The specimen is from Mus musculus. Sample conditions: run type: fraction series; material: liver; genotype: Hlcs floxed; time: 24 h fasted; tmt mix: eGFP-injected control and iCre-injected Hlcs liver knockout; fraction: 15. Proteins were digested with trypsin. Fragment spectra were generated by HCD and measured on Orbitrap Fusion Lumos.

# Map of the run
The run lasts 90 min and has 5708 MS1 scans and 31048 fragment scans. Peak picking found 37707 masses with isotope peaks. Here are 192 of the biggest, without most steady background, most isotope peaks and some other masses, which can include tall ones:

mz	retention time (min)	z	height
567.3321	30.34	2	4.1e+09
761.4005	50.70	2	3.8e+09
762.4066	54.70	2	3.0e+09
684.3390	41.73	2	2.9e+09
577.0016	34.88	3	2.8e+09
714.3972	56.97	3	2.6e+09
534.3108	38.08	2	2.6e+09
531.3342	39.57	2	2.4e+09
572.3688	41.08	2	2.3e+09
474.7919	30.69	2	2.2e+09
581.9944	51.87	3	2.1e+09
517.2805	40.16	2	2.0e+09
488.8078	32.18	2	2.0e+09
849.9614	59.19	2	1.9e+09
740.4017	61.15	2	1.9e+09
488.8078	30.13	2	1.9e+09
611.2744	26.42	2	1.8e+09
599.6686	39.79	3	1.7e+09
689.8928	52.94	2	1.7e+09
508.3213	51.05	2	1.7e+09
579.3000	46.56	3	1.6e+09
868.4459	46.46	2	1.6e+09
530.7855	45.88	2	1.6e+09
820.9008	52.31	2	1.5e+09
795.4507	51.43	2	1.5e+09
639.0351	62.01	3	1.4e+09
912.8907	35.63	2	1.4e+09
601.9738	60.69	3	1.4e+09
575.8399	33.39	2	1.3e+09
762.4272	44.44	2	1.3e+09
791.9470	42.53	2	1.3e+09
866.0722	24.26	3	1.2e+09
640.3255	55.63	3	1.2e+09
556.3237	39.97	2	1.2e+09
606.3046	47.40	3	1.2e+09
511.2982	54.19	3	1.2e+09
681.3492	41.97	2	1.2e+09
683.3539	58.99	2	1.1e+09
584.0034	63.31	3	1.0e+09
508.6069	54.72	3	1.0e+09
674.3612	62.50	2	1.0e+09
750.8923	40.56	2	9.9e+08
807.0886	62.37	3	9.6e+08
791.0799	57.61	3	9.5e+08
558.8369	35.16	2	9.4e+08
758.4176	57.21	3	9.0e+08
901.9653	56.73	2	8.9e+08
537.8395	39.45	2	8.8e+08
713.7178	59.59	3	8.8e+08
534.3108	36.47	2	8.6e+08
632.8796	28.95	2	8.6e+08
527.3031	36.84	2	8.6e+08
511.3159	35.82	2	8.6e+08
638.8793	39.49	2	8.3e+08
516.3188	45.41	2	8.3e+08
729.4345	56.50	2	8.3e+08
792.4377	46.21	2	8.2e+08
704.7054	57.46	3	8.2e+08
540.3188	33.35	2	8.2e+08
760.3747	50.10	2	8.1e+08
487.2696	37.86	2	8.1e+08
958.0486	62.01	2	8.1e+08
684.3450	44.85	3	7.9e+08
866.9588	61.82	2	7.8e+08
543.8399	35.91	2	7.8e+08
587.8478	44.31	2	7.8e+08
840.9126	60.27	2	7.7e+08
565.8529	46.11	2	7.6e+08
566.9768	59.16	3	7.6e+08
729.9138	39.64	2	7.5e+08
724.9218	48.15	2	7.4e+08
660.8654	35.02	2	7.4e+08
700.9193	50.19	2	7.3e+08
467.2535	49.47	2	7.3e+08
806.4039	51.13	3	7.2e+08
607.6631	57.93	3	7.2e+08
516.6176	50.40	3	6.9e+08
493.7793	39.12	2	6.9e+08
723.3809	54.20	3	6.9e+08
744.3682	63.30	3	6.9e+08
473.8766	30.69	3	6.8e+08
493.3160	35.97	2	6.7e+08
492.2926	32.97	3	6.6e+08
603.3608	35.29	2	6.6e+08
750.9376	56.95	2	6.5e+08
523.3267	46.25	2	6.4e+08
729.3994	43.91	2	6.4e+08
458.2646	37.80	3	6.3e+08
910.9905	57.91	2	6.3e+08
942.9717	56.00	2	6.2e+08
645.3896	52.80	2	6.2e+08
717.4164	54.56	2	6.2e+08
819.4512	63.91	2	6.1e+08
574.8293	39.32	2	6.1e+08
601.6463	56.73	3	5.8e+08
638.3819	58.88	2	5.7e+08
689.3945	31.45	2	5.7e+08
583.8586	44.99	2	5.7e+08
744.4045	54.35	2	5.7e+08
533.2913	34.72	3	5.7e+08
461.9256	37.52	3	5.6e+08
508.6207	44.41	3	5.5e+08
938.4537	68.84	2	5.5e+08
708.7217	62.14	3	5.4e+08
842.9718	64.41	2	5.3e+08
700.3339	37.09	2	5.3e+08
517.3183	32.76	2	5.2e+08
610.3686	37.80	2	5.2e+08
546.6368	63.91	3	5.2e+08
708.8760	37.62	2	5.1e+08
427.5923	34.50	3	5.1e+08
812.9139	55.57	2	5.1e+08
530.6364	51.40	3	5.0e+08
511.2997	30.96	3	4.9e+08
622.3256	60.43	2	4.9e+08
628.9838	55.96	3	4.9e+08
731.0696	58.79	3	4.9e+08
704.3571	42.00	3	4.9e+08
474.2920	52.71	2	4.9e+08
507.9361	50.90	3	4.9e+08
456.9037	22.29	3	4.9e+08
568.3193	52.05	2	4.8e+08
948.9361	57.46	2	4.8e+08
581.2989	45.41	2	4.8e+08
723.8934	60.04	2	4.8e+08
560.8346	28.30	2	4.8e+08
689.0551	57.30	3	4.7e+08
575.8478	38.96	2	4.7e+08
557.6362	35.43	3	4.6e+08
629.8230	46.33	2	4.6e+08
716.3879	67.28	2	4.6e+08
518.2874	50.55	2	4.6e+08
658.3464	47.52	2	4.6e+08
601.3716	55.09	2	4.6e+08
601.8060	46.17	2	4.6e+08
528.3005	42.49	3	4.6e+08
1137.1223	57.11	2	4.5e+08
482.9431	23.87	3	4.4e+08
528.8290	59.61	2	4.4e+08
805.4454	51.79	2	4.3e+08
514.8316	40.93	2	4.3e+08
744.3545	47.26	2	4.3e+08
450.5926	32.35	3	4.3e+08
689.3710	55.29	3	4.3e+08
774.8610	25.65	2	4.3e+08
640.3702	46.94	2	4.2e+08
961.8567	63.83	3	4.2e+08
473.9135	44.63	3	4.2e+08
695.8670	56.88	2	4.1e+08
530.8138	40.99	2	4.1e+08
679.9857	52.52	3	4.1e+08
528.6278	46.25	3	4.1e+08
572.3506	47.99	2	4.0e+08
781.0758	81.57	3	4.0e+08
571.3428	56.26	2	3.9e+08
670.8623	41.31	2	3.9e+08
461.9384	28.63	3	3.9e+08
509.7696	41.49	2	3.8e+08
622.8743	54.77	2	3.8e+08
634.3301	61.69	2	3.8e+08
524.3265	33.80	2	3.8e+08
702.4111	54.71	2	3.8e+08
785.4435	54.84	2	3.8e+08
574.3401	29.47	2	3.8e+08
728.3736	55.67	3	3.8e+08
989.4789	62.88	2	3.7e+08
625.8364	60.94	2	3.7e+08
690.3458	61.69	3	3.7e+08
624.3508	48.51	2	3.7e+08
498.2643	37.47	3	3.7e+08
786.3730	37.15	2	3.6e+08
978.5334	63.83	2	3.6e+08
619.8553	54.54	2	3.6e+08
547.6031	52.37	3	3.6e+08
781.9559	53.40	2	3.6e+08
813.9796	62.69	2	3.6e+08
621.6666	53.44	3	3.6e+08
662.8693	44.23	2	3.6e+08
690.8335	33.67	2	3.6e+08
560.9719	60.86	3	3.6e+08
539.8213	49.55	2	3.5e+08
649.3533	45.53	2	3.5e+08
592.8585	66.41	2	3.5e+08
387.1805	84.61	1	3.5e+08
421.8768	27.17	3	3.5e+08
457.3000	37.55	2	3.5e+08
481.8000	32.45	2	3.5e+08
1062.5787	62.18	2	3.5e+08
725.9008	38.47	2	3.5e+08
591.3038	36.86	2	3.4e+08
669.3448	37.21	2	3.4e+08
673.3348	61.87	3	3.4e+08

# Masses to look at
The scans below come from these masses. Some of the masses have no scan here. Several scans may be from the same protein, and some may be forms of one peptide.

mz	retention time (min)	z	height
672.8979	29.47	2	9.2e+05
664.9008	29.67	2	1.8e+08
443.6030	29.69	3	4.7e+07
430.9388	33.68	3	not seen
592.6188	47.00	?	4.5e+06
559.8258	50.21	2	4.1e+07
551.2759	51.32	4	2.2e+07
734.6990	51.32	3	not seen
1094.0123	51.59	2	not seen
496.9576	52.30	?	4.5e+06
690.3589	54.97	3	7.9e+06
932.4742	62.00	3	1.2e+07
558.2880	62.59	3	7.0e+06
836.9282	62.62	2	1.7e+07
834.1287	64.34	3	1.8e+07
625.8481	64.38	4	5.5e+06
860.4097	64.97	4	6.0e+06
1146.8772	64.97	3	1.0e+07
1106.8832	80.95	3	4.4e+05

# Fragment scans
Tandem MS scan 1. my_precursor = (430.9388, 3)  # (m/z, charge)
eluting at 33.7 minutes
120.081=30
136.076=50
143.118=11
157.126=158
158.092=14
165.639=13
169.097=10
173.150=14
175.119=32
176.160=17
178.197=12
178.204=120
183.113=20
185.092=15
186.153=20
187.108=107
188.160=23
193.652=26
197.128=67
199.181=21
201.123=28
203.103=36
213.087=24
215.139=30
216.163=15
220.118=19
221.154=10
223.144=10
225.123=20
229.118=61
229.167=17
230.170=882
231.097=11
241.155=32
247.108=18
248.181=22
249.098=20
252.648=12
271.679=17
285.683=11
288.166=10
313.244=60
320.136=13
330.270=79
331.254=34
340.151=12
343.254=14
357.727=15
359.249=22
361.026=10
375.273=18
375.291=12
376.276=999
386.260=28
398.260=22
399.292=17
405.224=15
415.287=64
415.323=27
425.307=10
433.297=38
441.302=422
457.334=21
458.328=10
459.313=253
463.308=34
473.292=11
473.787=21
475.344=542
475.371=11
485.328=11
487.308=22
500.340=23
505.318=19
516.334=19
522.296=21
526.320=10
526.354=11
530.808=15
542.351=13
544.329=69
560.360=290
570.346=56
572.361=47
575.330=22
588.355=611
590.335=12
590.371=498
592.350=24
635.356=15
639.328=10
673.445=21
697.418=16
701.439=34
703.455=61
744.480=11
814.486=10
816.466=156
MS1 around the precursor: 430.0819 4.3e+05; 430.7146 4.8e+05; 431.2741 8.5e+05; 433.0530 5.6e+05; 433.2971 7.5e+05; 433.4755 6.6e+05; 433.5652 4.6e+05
Identified fragments:
376.276: y1
475.344: y2
590.371: y3
703.455: y4
459.313: b2
588.355: b3
701.439: b4
816.466: b5
359.249: y1-17
457.334: y2-18
572.361: y3-18
814.486: y5-18
441.302: b2-18
221.154: b2-18^2+
570.346: b3-18
330.270: a1
560.360: a3
673.445: a4
201.123: int LD-28
203.103: int TE-28
213.087: int TE-18
229.118: int LD
231.097: int TE
230.170: cleaved tag
ID: K[TMT6plex]TELDVK[TMT6plex], strong

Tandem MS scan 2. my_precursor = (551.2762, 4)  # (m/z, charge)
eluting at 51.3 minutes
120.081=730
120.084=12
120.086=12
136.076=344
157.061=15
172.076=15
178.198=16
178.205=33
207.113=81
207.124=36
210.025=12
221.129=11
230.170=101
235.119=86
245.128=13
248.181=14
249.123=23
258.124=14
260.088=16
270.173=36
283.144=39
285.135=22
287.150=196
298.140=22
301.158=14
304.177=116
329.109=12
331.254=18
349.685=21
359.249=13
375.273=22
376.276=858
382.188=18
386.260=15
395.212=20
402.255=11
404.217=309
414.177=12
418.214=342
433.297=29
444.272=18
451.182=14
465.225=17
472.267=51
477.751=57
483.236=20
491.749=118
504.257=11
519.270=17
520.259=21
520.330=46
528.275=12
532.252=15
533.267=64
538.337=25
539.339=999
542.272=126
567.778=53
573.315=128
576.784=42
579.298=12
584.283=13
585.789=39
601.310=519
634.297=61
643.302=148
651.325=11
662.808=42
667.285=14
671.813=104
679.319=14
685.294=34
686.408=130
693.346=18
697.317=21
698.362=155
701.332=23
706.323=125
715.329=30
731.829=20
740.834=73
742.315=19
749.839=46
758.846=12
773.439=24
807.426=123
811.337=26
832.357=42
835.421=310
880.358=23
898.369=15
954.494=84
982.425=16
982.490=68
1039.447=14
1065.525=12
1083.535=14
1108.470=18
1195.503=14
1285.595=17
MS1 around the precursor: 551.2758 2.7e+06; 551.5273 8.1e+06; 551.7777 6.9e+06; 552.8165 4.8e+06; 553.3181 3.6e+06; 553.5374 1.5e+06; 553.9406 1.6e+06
Identified fragments:
376.276: y1
539.339: y2
270.173: y2^2+
686.408: y3
773.439: y4
304.177: b2
472.267: b4
601.310: b5
301.158: b5^2+
698.362: b6
349.685: b6^2+
835.421: b7
418.214: b7^2+
982.490: b8
491.749: b8^2+
1083.535: b9
542.272: b9^2+
585.789: b10^2+
1285.595: b11
643.302: b11^2+
671.813: b12^2+
715.329: b13^2+
758.846: b14^2+
359.249: y1-17
287.150: b2-17
584.283: b5-17
483.236: b8-17^2+
1065.525: b9-18
533.267: b9-18^2+
576.784: b10-18^2+
634.297: b11-18^2+
662.808: b12-18^2+
706.323: b13-18^2+
749.839: b14-18^2+
444.272: a4
573.315: a5
807.426: a7
954.494: a8
207.124: int PH-28
221.129: int FT-28
235.119: int PH
249.123: int FT
260.088: int SDG
285.135: int HF
298.140: int PAE
382.188: int PHF
451.182: int FTSD
532.252: int PAEPH
679.319: int PAEPHF
685.294: int PHFTSD
120.081: imm. F
136.076: imm. Y
230.170: cleaved tag
ID: FRPAEPHFTSDGSSFYK[TMT6plex], very strong

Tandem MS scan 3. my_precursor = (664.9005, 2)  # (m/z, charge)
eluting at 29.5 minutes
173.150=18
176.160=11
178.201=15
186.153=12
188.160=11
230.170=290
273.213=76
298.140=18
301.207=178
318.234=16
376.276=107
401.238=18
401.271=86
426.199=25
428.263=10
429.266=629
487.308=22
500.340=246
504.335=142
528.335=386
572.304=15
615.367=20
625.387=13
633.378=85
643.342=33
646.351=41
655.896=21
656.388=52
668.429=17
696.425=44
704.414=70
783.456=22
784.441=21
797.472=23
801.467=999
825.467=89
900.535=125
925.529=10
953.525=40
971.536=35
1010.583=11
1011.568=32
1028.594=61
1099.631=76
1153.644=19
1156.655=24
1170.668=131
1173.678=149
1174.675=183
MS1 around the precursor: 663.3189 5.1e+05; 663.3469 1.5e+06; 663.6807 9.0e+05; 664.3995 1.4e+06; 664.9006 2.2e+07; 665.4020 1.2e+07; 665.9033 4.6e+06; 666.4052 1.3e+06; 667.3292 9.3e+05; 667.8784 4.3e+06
Identified fragments:
376.276: y1
504.335: y2
633.378: y3
704.414: y4
801.467: y5
401.238: y5^2+
900.535: y6
1028.594: y7
301.207: b1
429.266: b2
528.335: b3
625.387: b4
696.425: b5
825.467: b6
953.525: b7
487.308: y2-17
615.367: y3-18
783.456: y5-18
784.441: y5-17
1010.583: y7-18
1011.568: y7-17
273.213: a1
401.271: a2
500.340: a3
668.429: a5
797.472: a6
925.529: a7
655.896: parent-18^2+
656.388: parent-17^2+
298.140: int PAE
426.199: int PAEQ
230.170: cleaved tag
ID: [TMT6plex]-AQVPAEQK[TMT6plex], very strong

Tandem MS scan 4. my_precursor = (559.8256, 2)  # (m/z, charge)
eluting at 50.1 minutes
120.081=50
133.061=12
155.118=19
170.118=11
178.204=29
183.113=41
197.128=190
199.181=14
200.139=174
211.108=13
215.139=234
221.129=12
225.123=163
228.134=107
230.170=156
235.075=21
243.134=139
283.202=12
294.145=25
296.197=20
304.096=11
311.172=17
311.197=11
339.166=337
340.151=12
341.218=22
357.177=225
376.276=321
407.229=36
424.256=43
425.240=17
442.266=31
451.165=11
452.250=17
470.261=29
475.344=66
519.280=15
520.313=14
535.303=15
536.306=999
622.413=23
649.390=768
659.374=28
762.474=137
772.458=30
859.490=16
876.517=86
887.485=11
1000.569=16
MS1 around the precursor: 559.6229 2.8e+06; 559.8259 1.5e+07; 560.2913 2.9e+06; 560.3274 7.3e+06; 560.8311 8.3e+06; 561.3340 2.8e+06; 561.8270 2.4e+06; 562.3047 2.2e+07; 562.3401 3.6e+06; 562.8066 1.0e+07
Identified fragments:
376.276: y1
536.306: y2
649.390: y3
762.474: y4
876.517: y5
243.134: b2
357.177: b3
470.261: b4
519.280: y2-17
859.490: y5-17
225.123: b2-18
339.166: b3-18
340.151: b3-17
452.250: b4-18
215.139: a2
442.266: a4
200.139: int LN-28
228.134: int LN
341.218: int LNI
230.170: cleaved tag
ID: ELNIIC[Carbamidomethyl]K[TMT6plex], very strong

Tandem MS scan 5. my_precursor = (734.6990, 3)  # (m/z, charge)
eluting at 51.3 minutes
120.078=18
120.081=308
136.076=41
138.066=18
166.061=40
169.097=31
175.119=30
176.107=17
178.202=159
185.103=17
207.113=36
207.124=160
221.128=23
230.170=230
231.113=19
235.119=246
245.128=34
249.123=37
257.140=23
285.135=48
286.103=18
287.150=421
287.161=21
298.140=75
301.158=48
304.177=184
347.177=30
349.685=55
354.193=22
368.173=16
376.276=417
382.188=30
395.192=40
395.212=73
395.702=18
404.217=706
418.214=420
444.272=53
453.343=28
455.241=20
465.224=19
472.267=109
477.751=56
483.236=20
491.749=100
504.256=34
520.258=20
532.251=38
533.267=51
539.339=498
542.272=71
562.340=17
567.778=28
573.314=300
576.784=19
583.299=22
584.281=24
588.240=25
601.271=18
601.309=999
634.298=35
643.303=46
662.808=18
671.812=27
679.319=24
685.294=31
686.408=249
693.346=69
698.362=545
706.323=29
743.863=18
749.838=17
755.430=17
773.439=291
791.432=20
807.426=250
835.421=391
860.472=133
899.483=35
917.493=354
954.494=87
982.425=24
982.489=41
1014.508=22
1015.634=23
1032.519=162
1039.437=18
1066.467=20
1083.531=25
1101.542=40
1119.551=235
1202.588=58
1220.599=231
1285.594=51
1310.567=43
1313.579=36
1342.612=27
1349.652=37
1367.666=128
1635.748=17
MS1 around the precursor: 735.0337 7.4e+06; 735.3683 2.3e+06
The same neutral mass as scan 2, at another charge and at about the same time. Recurring here: scan 2's b9^2+, b11, b11^2+, b12^2+, y1, y2, y3 and y4.
Identified fragments:
376.276: y1
539.339: y2
686.408: y3
773.439: y4
860.472: y5
917.493: y6
1032.519: y7
1119.551: y8
1220.599: y9
1367.666: y10
304.177: b2
472.267: b4
601.309: b5
301.158: b5^2+
698.362: b6
349.685: b6^2+
835.421: b7
418.214: b7^2+
982.489: b8
491.749: b8^2+
1083.531: b9
542.272: b9^2+
1285.594: b11
643.303: b11^2+
1342.612: b12
671.812: b12^2+
755.430: y4-18
899.483: y6-18
1014.508: y7-18
1101.542: y8-18
1202.588: y9-18
1349.652: y10-18
743.863: y11-18^2+
287.150: b2-17
455.241: b4-17
583.299: b5-18
584.281: b5-17
483.236: b8-17^2+
533.267: b9-18^2+
576.784: b10-18^2+
634.298: b11-18^2+
662.808: b12-18^2+
706.323: b13-18^2+
749.838: b14-18^2+
444.272: a4
573.314: a5
807.426: a7
954.494: a8
169.097: int PA
207.124: int PH-28
221.128: int FT-28
231.113: int FT-18
235.119: int PH
249.123: int FT
257.140: int HF-28
285.135: int HF
298.140: int PAE
382.188: int PHF
395.192: int PAEP
532.251: int PAEPH
679.319: int PAEPHF
685.294: int PHFTSD
120.081: imm. F
136.076: imm. Y
230.170: cleaved tag
ID: FRPAEPHFTSDGSSFYK[TMT6plex], very strong

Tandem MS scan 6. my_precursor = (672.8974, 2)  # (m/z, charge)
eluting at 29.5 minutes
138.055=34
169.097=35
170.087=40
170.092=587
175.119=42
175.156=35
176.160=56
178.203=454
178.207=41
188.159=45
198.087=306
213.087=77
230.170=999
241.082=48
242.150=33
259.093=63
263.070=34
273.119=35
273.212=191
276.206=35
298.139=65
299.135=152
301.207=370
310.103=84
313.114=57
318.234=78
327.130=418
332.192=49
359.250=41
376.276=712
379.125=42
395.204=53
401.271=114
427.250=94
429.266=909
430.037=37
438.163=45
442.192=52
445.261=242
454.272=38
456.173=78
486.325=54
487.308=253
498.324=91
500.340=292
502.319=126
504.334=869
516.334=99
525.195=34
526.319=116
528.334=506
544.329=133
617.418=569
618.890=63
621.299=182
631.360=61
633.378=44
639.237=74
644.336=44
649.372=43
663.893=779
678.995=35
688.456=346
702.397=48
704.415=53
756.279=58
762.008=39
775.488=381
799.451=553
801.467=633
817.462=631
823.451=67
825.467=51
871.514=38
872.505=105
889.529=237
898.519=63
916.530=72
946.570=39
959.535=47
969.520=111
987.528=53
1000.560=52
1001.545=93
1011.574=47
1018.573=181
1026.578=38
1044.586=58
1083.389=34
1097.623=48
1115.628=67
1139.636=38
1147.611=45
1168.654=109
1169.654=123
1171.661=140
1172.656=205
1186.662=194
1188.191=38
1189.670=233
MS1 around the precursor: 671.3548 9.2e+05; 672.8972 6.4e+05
Against scan 3, the neutral mass is about 15.99 Da heavier. Shared peaks include scan 3's b1, b2, b3, y1, y2, y3 and y4. Shifted by that mass: that scan's b7 to 969.520, y5 to 817.462, y6 to 916.530, y7 to 1044.586.
Identified fragments:
376.276: y1
504.334: y2
633.378: y3
704.415: y4
817.462: y5
916.530: y6
1044.586: y7
301.207: b1
429.266: b2
528.334: b3
969.520: b7
359.250: y1-17
486.325: y2-18
487.308: y2-17
799.451: y5-18
898.519: y6-18
1026.578: y7-18
823.451: b6-18
273.212: a1
401.271: a2
500.340: a3
663.893: parent-18^2+
442.192: int P[Oxidation]AEQ
230.170: cleaved tag
ID: [TMT6plex]-AQVP[Oxidation]AEQK[TMT6plex], moderate

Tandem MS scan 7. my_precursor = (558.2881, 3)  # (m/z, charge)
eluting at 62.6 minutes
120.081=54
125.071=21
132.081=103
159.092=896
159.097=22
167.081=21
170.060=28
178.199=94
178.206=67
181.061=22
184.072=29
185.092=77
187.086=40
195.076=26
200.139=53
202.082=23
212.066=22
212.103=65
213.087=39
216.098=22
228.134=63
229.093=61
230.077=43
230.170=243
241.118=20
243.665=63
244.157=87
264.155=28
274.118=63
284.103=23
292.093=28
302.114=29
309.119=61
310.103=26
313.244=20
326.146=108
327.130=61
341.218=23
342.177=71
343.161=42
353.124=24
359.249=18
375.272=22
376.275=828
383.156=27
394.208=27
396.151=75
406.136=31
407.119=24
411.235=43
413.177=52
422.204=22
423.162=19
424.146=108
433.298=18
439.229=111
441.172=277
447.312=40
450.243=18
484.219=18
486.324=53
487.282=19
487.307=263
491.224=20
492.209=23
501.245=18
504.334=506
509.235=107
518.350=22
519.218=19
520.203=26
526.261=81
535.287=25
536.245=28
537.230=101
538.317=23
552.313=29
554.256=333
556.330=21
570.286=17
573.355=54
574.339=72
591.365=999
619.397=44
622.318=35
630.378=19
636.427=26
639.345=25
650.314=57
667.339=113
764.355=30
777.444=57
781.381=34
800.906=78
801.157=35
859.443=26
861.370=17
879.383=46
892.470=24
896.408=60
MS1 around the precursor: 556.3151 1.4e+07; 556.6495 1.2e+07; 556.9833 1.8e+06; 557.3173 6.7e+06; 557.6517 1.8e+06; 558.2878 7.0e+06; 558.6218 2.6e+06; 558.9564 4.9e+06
Identified fragments:
376.275: y1
504.334: y2
591.365: y3
777.444: y4
892.470: y5
213.087: b2
327.130: b3
441.172: b4
554.256: b5
667.339: b6
781.381: b7
896.408: b8
359.249: y1-17
486.324: y2-18
487.307: y2-17
244.157: y2-17^2+
573.355: y3-18
574.339: y3-17
195.076: b2-18
309.119: b3-18
310.103: b3-17
423.162: b4-18
424.146: b4-17
536.245: b5-18
537.230: b5-17
650.314: b6-17
764.355: b7-17
879.383: b8-17
185.092: a2
413.177: a4
526.261: a5
639.345: a6
200.139: int NL-28
202.082: int ND-28
212.103: int PN
216.098: int SQ
228.134: int NL
229.093: int NN
230.077: int ND
274.118: int WS
302.114: int DW
326.146: int PNN
341.218: int NLL
342.177: int NNL
343.161: int LND
439.229: int PNNL
552.313: int PNNLL
159.092: imm. W
230.170: cleaved tag
ID: DPNNLLNDWSQK[TMT6plex], very strong

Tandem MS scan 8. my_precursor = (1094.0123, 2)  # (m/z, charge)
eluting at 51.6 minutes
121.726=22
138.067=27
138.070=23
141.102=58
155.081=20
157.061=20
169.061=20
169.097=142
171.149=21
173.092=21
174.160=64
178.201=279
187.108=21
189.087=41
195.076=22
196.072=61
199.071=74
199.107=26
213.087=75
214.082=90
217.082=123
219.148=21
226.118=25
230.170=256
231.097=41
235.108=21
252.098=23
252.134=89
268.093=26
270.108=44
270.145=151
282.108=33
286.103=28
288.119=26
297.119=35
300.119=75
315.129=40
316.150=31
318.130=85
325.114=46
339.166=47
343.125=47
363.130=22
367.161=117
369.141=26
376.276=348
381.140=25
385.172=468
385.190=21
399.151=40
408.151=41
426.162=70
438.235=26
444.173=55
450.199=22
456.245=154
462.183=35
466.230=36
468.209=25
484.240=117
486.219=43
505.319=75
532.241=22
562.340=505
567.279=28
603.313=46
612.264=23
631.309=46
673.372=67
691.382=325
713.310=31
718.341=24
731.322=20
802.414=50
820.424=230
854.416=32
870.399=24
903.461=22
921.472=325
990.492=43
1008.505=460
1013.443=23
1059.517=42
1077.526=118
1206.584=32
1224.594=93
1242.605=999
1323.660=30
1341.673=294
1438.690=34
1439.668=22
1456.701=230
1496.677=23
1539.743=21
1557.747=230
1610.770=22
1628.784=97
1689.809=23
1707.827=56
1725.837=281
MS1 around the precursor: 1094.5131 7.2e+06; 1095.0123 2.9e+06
Identified fragments:
376.276: y1
505.319: y2
562.340: y3
691.382: y4
820.424: y5
921.472: y6
1008.505: y7
1242.605: y9
1341.673: y10
1456.701: y11
1557.747: y12
1628.784: y13
1725.837: y14
462.183: b5
731.322: b8
673.372: y4-18
802.414: y5-18
903.461: y6-18
990.492: y7-18
1077.526: y8-18
1224.594: y9-18
1323.660: y10-18
1438.690: y11-18
1439.668: y11-17
1539.743: y12-18
1610.770: y13-18
1707.827: y14-18
854.416: y14-18^2+
214.082: b3-18
343.125: b4-18
444.173: b5-18
612.264: b7-18
713.310: b8-18
141.102: int PA-28
155.081: int AT-18
169.097: int PA
173.092: int AT
189.087: int ST
199.071: int SE-18
199.107: int TP
213.087: int ET-18
217.082: int SE
231.097: int ET
235.108: int FS
252.134: int TPA-18
270.108: int ATD-18
270.145: int TPA
288.119: int ATD
300.119: int SET-18
316.150: int TDV
318.130: int SET
385.172: int PATD
484.240: int PATDV
631.309: int PATDVF
230.170: cleaved tag
ID: GSSETPATDVFSSTEEGEK[TMT6plex], very strong

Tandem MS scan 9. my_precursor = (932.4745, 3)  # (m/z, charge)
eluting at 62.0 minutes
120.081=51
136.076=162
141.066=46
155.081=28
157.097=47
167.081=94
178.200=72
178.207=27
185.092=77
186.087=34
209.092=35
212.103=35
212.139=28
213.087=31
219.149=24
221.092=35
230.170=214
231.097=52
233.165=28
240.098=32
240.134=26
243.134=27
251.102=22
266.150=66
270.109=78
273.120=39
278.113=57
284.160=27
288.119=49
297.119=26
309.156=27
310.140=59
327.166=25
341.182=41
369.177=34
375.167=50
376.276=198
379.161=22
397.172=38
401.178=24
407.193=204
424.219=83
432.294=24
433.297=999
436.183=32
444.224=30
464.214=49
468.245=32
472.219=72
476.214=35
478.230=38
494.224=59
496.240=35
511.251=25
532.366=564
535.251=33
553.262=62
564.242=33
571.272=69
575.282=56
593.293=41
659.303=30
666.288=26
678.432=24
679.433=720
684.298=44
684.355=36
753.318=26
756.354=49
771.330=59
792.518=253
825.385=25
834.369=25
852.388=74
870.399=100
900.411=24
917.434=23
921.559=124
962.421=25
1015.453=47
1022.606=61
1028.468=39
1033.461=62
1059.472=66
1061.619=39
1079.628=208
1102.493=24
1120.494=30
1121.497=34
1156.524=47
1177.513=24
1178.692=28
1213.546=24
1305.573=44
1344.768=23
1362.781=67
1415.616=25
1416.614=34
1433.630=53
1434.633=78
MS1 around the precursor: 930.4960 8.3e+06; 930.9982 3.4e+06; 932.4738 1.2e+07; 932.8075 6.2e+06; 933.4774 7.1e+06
Identified fragments:
376.276: y1
433.297: y2
532.366: y3
679.433: y4
792.518: y5
921.559: y6
1022.606: y7
1079.628: y8
1178.692: y9
1362.781: y11
221.092: b2
278.113: b3
375.167: b4
472.219: b5
684.298: b7
771.330: b8
870.399: b9
1033.461: b10
1120.494: b11
1177.513: b12
1305.573: b13
1433.630: b14
1061.619: y8-18
1344.768: y11-18
666.288: b7-18
753.318: b8-18
852.388: b9-18
1015.453: b10-18
1102.493: b11-18
1415.616: b14-18
1416.614: b14-17
444.224: a5
155.081: int GP
157.097: int VG
167.081: int PS-18
185.092: int PS
186.087: int GQ
212.103: int GGP
213.087: int PD
231.097: int TE
243.134: int EI
251.102: int YS
266.150: int PSV-18
270.109: int GTE-18
273.120: int SGQ
284.160: int PSV
288.119: int GTE
309.156: int GGPP
310.140: int PPD
341.182: int PSVG
397.172: int PPDS
401.178: int SGQQ
407.193: int PPPD
436.183: int YSGQ
494.224: int PPPDS
496.240: int PPDSV
571.272: int PSVGTE
593.293: int PPPDSV
659.303: int PPDSVY
120.081: imm. F
136.076: imm. Y
230.170: cleaved tag
1121.497: b11 iso1
1434.633: b14 iso1
ID: YGGPPPDSVYSGQQPSVGTEIFVGK[TMT6plex], very strong

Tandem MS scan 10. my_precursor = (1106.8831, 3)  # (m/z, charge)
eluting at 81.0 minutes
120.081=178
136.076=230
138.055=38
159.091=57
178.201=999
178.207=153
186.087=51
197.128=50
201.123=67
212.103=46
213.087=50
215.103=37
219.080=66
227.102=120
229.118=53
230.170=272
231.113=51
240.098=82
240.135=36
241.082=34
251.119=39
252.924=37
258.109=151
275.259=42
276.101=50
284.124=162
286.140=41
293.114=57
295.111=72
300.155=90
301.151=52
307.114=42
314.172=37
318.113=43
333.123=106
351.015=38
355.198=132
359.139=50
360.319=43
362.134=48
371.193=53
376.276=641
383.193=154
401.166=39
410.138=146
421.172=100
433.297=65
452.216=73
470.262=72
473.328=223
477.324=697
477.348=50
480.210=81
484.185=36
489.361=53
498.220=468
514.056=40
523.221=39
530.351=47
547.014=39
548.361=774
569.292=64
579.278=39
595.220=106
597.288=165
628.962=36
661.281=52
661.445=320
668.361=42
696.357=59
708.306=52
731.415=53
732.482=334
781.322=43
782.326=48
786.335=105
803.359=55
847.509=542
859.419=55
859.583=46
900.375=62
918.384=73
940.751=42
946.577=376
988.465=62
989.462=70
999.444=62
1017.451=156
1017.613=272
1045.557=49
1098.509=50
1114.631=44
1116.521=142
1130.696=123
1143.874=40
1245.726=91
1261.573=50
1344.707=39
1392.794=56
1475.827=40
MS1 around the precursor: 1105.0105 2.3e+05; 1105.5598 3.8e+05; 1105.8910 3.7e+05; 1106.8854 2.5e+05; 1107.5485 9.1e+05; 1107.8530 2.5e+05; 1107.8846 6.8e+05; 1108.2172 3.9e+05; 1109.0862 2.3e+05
Identified fragments:
376.276: y1
477.324: y2
548.361: y3
661.445: y4
732.482: y5
847.509: y6
946.577: y7
1017.613: y8
1130.696: y9
1245.726: y10
1392.794: y11
258.109: b2
421.172: b3
803.359: b7
918.384: b8
1017.451: b9
1116.521: b10
530.351: y3-18
1475.827: y12-64
240.098: b2-18
241.082: b2-17
786.335: b7-17
900.375: b8-18
999.444: b9-18
1098.509: b10-18
1261.573: b11-18
989.462: a9
186.087: int GGA
201.123: int DL-28
215.103: int VD
219.080: int AM[Oxidation]
227.102: int PE
229.118: int DL
276.101: int GAM[Oxidation]
284.124: int PEG
286.140: int EGV
293.114: int EY
295.111: int M[Oxidation]F
300.155: int DLA
301.151: int SVGG
314.172: int VDV
333.123: int GGAM[Oxidation]
371.193: int GVDV
383.193: int PEGV
401.166: int EGVD
410.138: int M[Oxidation]FD
498.220: int PEGVD
523.221: int M[Oxidation]FDL
597.288: int PEGVDV
120.081: imm. F
136.076: imm. Y
230.170: cleaved tag
ID: QEYPEGVDVVYESVGGAM[Oxidation]FDLAVDALATK[TMT6plex], very strong

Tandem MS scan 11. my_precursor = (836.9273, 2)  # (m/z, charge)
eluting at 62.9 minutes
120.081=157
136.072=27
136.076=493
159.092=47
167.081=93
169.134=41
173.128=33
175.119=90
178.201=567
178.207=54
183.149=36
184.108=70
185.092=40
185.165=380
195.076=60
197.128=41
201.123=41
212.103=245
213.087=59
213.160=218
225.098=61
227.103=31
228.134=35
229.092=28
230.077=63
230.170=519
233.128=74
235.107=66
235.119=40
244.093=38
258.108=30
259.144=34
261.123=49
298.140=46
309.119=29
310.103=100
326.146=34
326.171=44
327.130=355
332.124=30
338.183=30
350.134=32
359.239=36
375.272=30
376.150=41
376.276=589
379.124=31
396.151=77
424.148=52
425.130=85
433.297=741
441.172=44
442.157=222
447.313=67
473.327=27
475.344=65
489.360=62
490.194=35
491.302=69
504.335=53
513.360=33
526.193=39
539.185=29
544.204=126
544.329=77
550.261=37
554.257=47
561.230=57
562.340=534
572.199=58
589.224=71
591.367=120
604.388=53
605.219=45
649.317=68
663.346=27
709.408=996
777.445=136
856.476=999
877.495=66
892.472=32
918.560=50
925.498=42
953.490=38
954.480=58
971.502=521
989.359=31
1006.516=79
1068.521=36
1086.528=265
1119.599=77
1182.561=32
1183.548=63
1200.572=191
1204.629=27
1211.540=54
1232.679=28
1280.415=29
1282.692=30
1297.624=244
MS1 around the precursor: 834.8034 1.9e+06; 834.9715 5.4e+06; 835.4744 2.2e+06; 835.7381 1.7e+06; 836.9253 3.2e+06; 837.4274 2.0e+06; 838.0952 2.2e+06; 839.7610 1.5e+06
Same neutral mass as scan 7, in a different charge state and at about the same time. Recurring here: that scan's b3, b4, b5, y1, y2, y3, y4 and y5.
Identified fragments:
376.276: y1
504.335: y2
591.367: y3
777.445: y4
892.472: y5
1006.516: y6
1119.599: y7
1232.679: y8
213.087: b2
327.130: b3
441.172: b4
554.257: b5
195.076: b2-18
309.119: b3-18
310.103: b3-17
424.148: b4-17
185.092: a2
159.092: imm. W
230.170: cleaved tag
ID: DPNNLLNDWSQK[TMT6plex], very strong

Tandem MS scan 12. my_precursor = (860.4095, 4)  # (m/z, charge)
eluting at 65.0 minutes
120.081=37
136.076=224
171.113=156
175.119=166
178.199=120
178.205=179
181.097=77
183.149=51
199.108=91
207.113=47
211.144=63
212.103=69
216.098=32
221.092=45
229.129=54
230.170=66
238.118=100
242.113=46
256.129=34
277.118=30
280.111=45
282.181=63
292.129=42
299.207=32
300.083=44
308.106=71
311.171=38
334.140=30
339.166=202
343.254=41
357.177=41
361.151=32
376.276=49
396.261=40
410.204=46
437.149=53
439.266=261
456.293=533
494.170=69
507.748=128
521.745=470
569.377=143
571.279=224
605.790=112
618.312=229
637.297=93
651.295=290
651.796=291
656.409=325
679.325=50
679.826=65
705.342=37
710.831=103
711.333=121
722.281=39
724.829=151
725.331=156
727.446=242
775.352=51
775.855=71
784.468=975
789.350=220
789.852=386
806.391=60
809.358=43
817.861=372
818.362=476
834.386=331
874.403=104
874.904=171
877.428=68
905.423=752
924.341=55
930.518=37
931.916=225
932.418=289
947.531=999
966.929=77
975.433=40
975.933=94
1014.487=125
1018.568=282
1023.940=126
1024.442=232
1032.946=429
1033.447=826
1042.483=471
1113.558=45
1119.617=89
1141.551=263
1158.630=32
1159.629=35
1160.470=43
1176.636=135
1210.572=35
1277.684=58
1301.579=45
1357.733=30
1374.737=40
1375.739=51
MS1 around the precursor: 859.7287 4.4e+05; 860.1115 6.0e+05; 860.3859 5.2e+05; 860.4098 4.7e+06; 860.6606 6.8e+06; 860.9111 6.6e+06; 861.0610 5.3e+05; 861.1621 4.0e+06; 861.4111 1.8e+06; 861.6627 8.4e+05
Identified fragments:
175.119: y1
456.293: y4
569.377: y5
656.409: y6
727.446: y7
784.468: y8
947.531: y9
1018.568: y10
1119.617: y11
1176.636: y12
1277.684: y13
1374.737: y14
343.254: b1
618.312: b3
705.342: b4
834.386: b5
905.423: b6
1042.483: b7
521.745: b7^2+
1141.551: b8
571.279: b8^2+
1301.579: b9
651.295: b9^2+
724.829: b10^2+
789.350: b11^2+
817.861: b12^2+
874.403: b13^2+
931.916: b14^2+
975.433: b15^2+
1032.946: b16^2+
229.129: y2-17
439.266: y4-17
1158.630: y12-18
1023.940: b16-18^2+
806.391: a5
877.428: a6
1014.487: a7
1113.558: a8
171.113: int GL
181.097: int PT-18
183.149: int IP-28
199.108: int PT
211.144: int IP
216.098: int GAS
221.092: int YG
238.118: int PTG-18
256.129: int PTG
277.118: int FE
280.111: int C[Carbamidomethyl]F-28
282.181: int PLA
292.129: int AYG
308.106: int C[Carbamidomethyl]F
334.140: int FEG
357.177: int PTGT
437.149: int C[Carbamidomethyl]FE
494.170: int C[Carbamidomethyl]FEG
120.081: imm. F
136.076: imm. Y
230.170: cleaved tag
651.796: b9^2+ iso1
725.331: b10^2+ iso1
789.852: b11^2+ iso1
818.362: b12^2+ iso1
874.904: b13^2+ iso1
932.418: b14^2+ iso1
1024.442: b16-18^2+ iso1
1033.447: b16^2+ iso1
1159.629: y12-18 iso1
1375.739: y14 iso1
ID: [TMT6plex]-LC[Carbamidomethyl]DSEAHVC[Carbamidomethyl]FEGLDSDPTGTAYGASIPLAR, very strong

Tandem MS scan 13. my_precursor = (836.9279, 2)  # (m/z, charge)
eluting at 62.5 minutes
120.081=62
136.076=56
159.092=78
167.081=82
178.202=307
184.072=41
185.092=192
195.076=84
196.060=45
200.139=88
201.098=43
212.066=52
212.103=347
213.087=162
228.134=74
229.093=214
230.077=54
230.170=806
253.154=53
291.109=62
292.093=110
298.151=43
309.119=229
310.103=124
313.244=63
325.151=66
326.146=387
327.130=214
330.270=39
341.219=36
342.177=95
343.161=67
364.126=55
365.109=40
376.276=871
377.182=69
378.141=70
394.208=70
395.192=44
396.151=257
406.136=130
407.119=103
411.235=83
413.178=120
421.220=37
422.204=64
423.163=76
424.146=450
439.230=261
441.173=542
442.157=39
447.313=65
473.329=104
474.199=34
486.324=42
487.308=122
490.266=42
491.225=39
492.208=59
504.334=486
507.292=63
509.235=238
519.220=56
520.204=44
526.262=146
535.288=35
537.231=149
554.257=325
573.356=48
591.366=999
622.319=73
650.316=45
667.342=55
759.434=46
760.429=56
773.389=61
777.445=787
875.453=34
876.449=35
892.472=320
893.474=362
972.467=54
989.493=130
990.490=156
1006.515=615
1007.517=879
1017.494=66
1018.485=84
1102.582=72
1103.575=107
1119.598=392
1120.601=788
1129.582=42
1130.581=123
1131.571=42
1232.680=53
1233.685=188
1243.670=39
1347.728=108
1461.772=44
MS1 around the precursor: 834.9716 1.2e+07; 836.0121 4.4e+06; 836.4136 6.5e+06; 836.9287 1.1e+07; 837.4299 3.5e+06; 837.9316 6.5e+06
Same precursor as scan 11 and at about the same time. Shared peaks include scan 11's y1, y2, y3, y4, y5, y6, y7 and y8.
Identified fragments:
376.276: y1
504.334: y2
591.366: y3
777.445: y4
892.472: y5
1006.515: y6
1119.598: y7
1232.680: y8
213.087: b2
327.130: b3
441.173: b4
554.257: b5
667.342: b6
486.324: y2-18
487.308: y2-17
573.356: y3-18
759.434: y4-18
875.453: y5-17
989.493: y6-17
1102.582: y7-17
195.076: b2-18
309.119: b3-18
310.103: b3-17
423.163: b4-18
424.146: b4-17
537.231: b5-17
650.316: b6-17
185.092: a2
413.178: a4
526.262: a5
200.139: int NL-28
201.098: int NN-28
212.103: int PN
228.134: int NL
229.093: int NN
230.077: int ND
326.146: int PNN
341.219: int NLL
342.177: int NNL
343.161: int LND
439.230: int PNNL
159.092: imm. W
230.170: cleaved tag
876.449: y5-17 iso1
893.474: y5 iso1
990.490: y6-17 iso1
ID: DPNNLLNDWSQK[TMT6plex], very strong

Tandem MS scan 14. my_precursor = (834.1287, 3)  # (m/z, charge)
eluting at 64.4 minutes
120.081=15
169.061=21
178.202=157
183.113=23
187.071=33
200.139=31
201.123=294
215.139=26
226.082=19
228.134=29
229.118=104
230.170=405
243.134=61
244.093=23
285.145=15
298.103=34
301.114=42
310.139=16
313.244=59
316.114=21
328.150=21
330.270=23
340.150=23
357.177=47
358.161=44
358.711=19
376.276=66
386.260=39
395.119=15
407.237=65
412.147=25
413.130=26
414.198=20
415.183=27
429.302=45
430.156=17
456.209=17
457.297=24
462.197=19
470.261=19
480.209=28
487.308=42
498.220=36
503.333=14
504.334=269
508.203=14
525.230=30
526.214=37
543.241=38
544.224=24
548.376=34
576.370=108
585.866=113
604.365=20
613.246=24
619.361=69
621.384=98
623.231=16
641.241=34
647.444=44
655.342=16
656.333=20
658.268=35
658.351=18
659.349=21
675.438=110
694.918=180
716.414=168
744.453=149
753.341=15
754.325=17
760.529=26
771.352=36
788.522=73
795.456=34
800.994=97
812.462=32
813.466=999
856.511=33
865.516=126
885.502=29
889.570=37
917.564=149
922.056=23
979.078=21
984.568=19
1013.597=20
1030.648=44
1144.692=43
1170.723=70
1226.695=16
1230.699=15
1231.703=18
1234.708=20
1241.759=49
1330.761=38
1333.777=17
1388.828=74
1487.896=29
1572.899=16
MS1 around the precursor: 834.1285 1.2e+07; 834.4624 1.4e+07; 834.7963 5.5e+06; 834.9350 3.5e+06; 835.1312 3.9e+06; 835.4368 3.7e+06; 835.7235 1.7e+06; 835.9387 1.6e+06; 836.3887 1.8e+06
Identified fragments:
376.276: y1
504.334: y2
619.361: y3
716.414: y4
358.711: y4^2+
813.466: y5
407.237: y5^2+
1170.723: y6
585.866: y6^2+
1241.759: y7
621.384: y7^2+
1388.828: y8
694.918: y8^2+
1487.896: y9
744.453: y9^2+
800.994: y10^2+
865.516: y11^2+
922.056: y12^2+
979.078: y13^2+
229.118: b2
358.161: b3
415.183: b4
544.224: b5
658.268: b6
771.352: b7
487.308: y2-17
795.456: y5-18
856.511: y11-18^2+
340.150: b3-18
526.214: b5-18
641.241: b6-17
753.341: b7-18
754.325: b7-17
201.123: a2
169.061: int EG-18
187.071: int EG
200.139: int NI-28
215.139: int LE-28
226.082: int EN-18
228.134: int NI
243.134: int LE
244.093: int EN
298.103: int EGE-18
301.114: int GEN
310.139: int PPD
316.114: int EGE
357.177: int ENI
414.198: int GENI
429.302: int AK[TMT6plex]
430.156: int EGEN
470.261: int NIEI
576.370: int FAK[TMT6plex]
675.438: int VFAK[TMT6plex]
120.081: imm. F
230.170: cleaved tag
ID: DLEGENIEIVFAK[TMT6plex]PPDQK[TMT6plex], very strong

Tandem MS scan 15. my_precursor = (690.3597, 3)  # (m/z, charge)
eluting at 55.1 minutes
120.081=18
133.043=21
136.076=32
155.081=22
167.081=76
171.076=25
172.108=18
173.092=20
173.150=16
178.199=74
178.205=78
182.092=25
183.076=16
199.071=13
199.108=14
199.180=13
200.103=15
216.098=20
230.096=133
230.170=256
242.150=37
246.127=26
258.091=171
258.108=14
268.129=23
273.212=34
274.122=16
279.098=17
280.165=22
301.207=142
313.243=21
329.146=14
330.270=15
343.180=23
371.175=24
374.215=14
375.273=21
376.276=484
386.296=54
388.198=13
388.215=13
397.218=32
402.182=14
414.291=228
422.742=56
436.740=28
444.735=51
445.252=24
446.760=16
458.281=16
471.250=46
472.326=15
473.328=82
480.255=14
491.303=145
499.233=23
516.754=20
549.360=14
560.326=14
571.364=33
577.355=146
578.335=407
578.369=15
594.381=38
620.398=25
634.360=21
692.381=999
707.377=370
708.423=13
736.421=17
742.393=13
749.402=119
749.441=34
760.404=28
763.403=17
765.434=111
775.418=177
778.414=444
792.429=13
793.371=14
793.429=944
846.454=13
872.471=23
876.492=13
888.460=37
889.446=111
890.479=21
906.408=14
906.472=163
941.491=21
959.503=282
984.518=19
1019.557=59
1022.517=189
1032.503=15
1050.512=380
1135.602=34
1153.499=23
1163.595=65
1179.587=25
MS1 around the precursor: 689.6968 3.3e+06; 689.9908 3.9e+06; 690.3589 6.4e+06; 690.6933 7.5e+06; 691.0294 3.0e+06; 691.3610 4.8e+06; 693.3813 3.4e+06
Identified fragments:
376.276: y1
491.303: y2
578.335: y3
707.377: y4
778.414: y5
906.472: y6
1019.557: y7
1179.587: y8
301.207: b1
414.291: b2
577.355: b3
692.381: b4
793.429: b5
890.479: b6
1050.512: b7
1163.595: b8
560.326: y3-18
760.404: y5-18
888.460: y6-18
889.446: y6-17
444.735: y6-18^2+
775.418: b5-18
872.471: b6-18
1032.503: b7-18
273.212: a1
386.296: a2
549.360: a3
765.434: a5
1022.517: a7
1135.602: a8
172.108: int QA-28
199.108: int TP
200.103: int QA
230.096: int PC[Carbamidomethyl]-28
242.150: int IQ
246.127: int C[Carbamidomethyl]I-28
258.091: int PC[Carbamidomethyl]
274.122: int C[Carbamidomethyl]I
279.098: int YD
329.146: int QAE
371.175: int PC[Carbamidomethyl]I
402.182: int C[Carbamidomethyl]IQ
499.233: int PC[Carbamidomethyl]IQ
133.043: imm. C(cam)
136.076: imm. Y
230.170: cleaved tag
ID: [TMT6plex]-AIYDTPC[Carbamidomethyl]IQAESDK[TMT6plex], very strong

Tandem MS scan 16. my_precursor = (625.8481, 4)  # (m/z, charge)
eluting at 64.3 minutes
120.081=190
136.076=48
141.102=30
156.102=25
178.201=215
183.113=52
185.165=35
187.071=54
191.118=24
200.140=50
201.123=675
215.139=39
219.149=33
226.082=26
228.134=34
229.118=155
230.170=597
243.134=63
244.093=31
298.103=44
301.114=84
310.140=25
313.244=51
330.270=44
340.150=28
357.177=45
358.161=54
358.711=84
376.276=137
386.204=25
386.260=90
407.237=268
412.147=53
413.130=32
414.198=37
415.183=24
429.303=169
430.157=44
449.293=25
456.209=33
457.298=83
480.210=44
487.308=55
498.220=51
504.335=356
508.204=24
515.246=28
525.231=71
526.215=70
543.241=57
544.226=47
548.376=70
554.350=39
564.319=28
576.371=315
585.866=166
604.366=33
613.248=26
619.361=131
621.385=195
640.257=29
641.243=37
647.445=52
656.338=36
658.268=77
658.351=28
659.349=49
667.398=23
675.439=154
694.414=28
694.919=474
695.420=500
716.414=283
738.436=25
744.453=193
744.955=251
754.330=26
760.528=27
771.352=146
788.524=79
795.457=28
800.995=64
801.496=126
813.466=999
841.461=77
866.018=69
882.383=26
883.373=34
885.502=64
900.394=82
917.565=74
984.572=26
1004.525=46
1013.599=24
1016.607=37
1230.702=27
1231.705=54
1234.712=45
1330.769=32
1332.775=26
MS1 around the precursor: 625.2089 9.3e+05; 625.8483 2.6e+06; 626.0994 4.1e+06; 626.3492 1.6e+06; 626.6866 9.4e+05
The same neutral mass as scan 14, at another charge and at about the same time. Recurring here: scan 14's y4^2+, y5, y5^2+, y6^2+, y7^2+, y8^2+, y9^2+ and y10^2+.
Identified fragments:
376.276: y1
504.335: y2
619.361: y3
716.414: y4
358.711: y4^2+
813.466: y5
407.237: y5^2+
585.866: y6^2+
621.385: y7^2+
694.919: y8^2+
744.453: y9^2+
800.995: y10^2+
229.118: b2
358.161: b3
415.183: b4
544.226: b5
658.268: b6
771.352: b7
900.394: b8
487.308: y2-17
795.457: y5-18
340.150: b3-18
526.215: b5-18
640.257: b6-18
641.243: b6-17
754.330: b7-17
882.383: b8-18
883.373: b8-17
201.123: a2
187.071: int EG
200.140: int NI-28
215.139: int LE-28
226.082: int EN-18
228.134: int NI
243.134: int LE
244.093: int EN
301.114: int GEN
310.140: int PPD
357.177: int ENI
414.198: int GENI
429.303: int AK[TMT6plex]
430.157: int EGEN
576.371: int FAK[TMT6plex]
667.398: int K[TMT6plex]PPD
675.439: int VFAK[TMT6plex]
120.081: imm. F
230.170: cleaved tag
695.420: y8^2+ iso1
744.955: y9^2+ iso1
ID: DLEGENIEIVFAK[TMT6plex]PPDQK[TMT6plex], very strong

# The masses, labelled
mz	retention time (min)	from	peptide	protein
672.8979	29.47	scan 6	[TMT6plex]-AQVP[Oxidation]AEQK[TMT6plex] (uncertain)	Suox, if the peptide is right
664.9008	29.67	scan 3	[TMT6plex]-AQVPAEQK[TMT6plex]	Suox
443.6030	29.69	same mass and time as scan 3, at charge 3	[TMT6plex]-AQVPAEQK[TMT6plex]	Suox
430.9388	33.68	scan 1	K[TMT6plex]TELDVK[TMT6plex]	Baiap2l1
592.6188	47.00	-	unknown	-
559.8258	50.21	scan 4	ELNIIC[Carbamidomethyl]K[TMT6plex]	Suox
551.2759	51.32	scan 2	FRPAEPHFTSDGSSFYK[TMT6plex]	Dpp4
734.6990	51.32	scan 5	FRPAEPHFTSDGSSFYK[TMT6plex]	Dpp4
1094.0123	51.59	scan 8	GSSETPATDVFSSTEEGEK[TMT6plex]	Psmd12
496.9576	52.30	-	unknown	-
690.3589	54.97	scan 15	[TMT6plex]-AIYDTPC[Carbamidomethyl]IQAESDK[TMT6plex]	Psmd12
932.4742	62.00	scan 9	YGGPPPDSVYSGQQPSVGTEIFVGK[TMT6plex]	Syncrip
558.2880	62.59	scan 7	DPNNLLNDWSQK[TMT6plex]	Psmd12
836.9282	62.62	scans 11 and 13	DPNNLLNDWSQK[TMT6plex]	Psmd12
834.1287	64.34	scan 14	DLEGENIEIVFAK[TMT6plex]PPDQK[TMT6plex]	Syncrip
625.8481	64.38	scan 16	DLEGENIEIVFAK[TMT6plex]PPDQK[TMT6plex]	Syncrip
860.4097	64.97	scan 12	[TMT6plex]-LC[Carbamidomethyl]DSEAHVC[Carbamidomethyl]FEGLDSDPTGTAYGASIPLAR	Suox
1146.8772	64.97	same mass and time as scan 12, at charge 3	[TMT6plex]-LC[Carbamidomethyl]DSEAHVC[Carbamidomethyl]FEGLDSDPTGTAYGASIPLAR	Suox
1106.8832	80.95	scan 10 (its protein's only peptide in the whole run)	QEYPEGVDVVYESVGGAM[Oxidation]FDLAVDALATK[TMT6plex]	Ptgr3 (rests on one peptide)

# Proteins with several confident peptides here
- Scans 3, 4 and 12: 3 peptides of Sulfite oxidase, mitochondrial (Suox, Q8R086). These scans cover residues 310-339 and 496-510 of its 546 residues. Scan 6 may belong here too.
- Scans 7, 8, 11, 13 and 15: 3 peptides of 26S proteasome non-ATPase regulatory subunit 12 (Psmd12, Q9D8W5). These scans cover residues 249-262, 331-349 and 420-431 of its 456 residues.
- Scans 9, 14 and 16: 2 peptides of Heterogeneous nuclear ribonucleoprotein Q (Syncrip, Q7TMK9). These scans cover residues 144-168 and 395-412 of its 623 residues.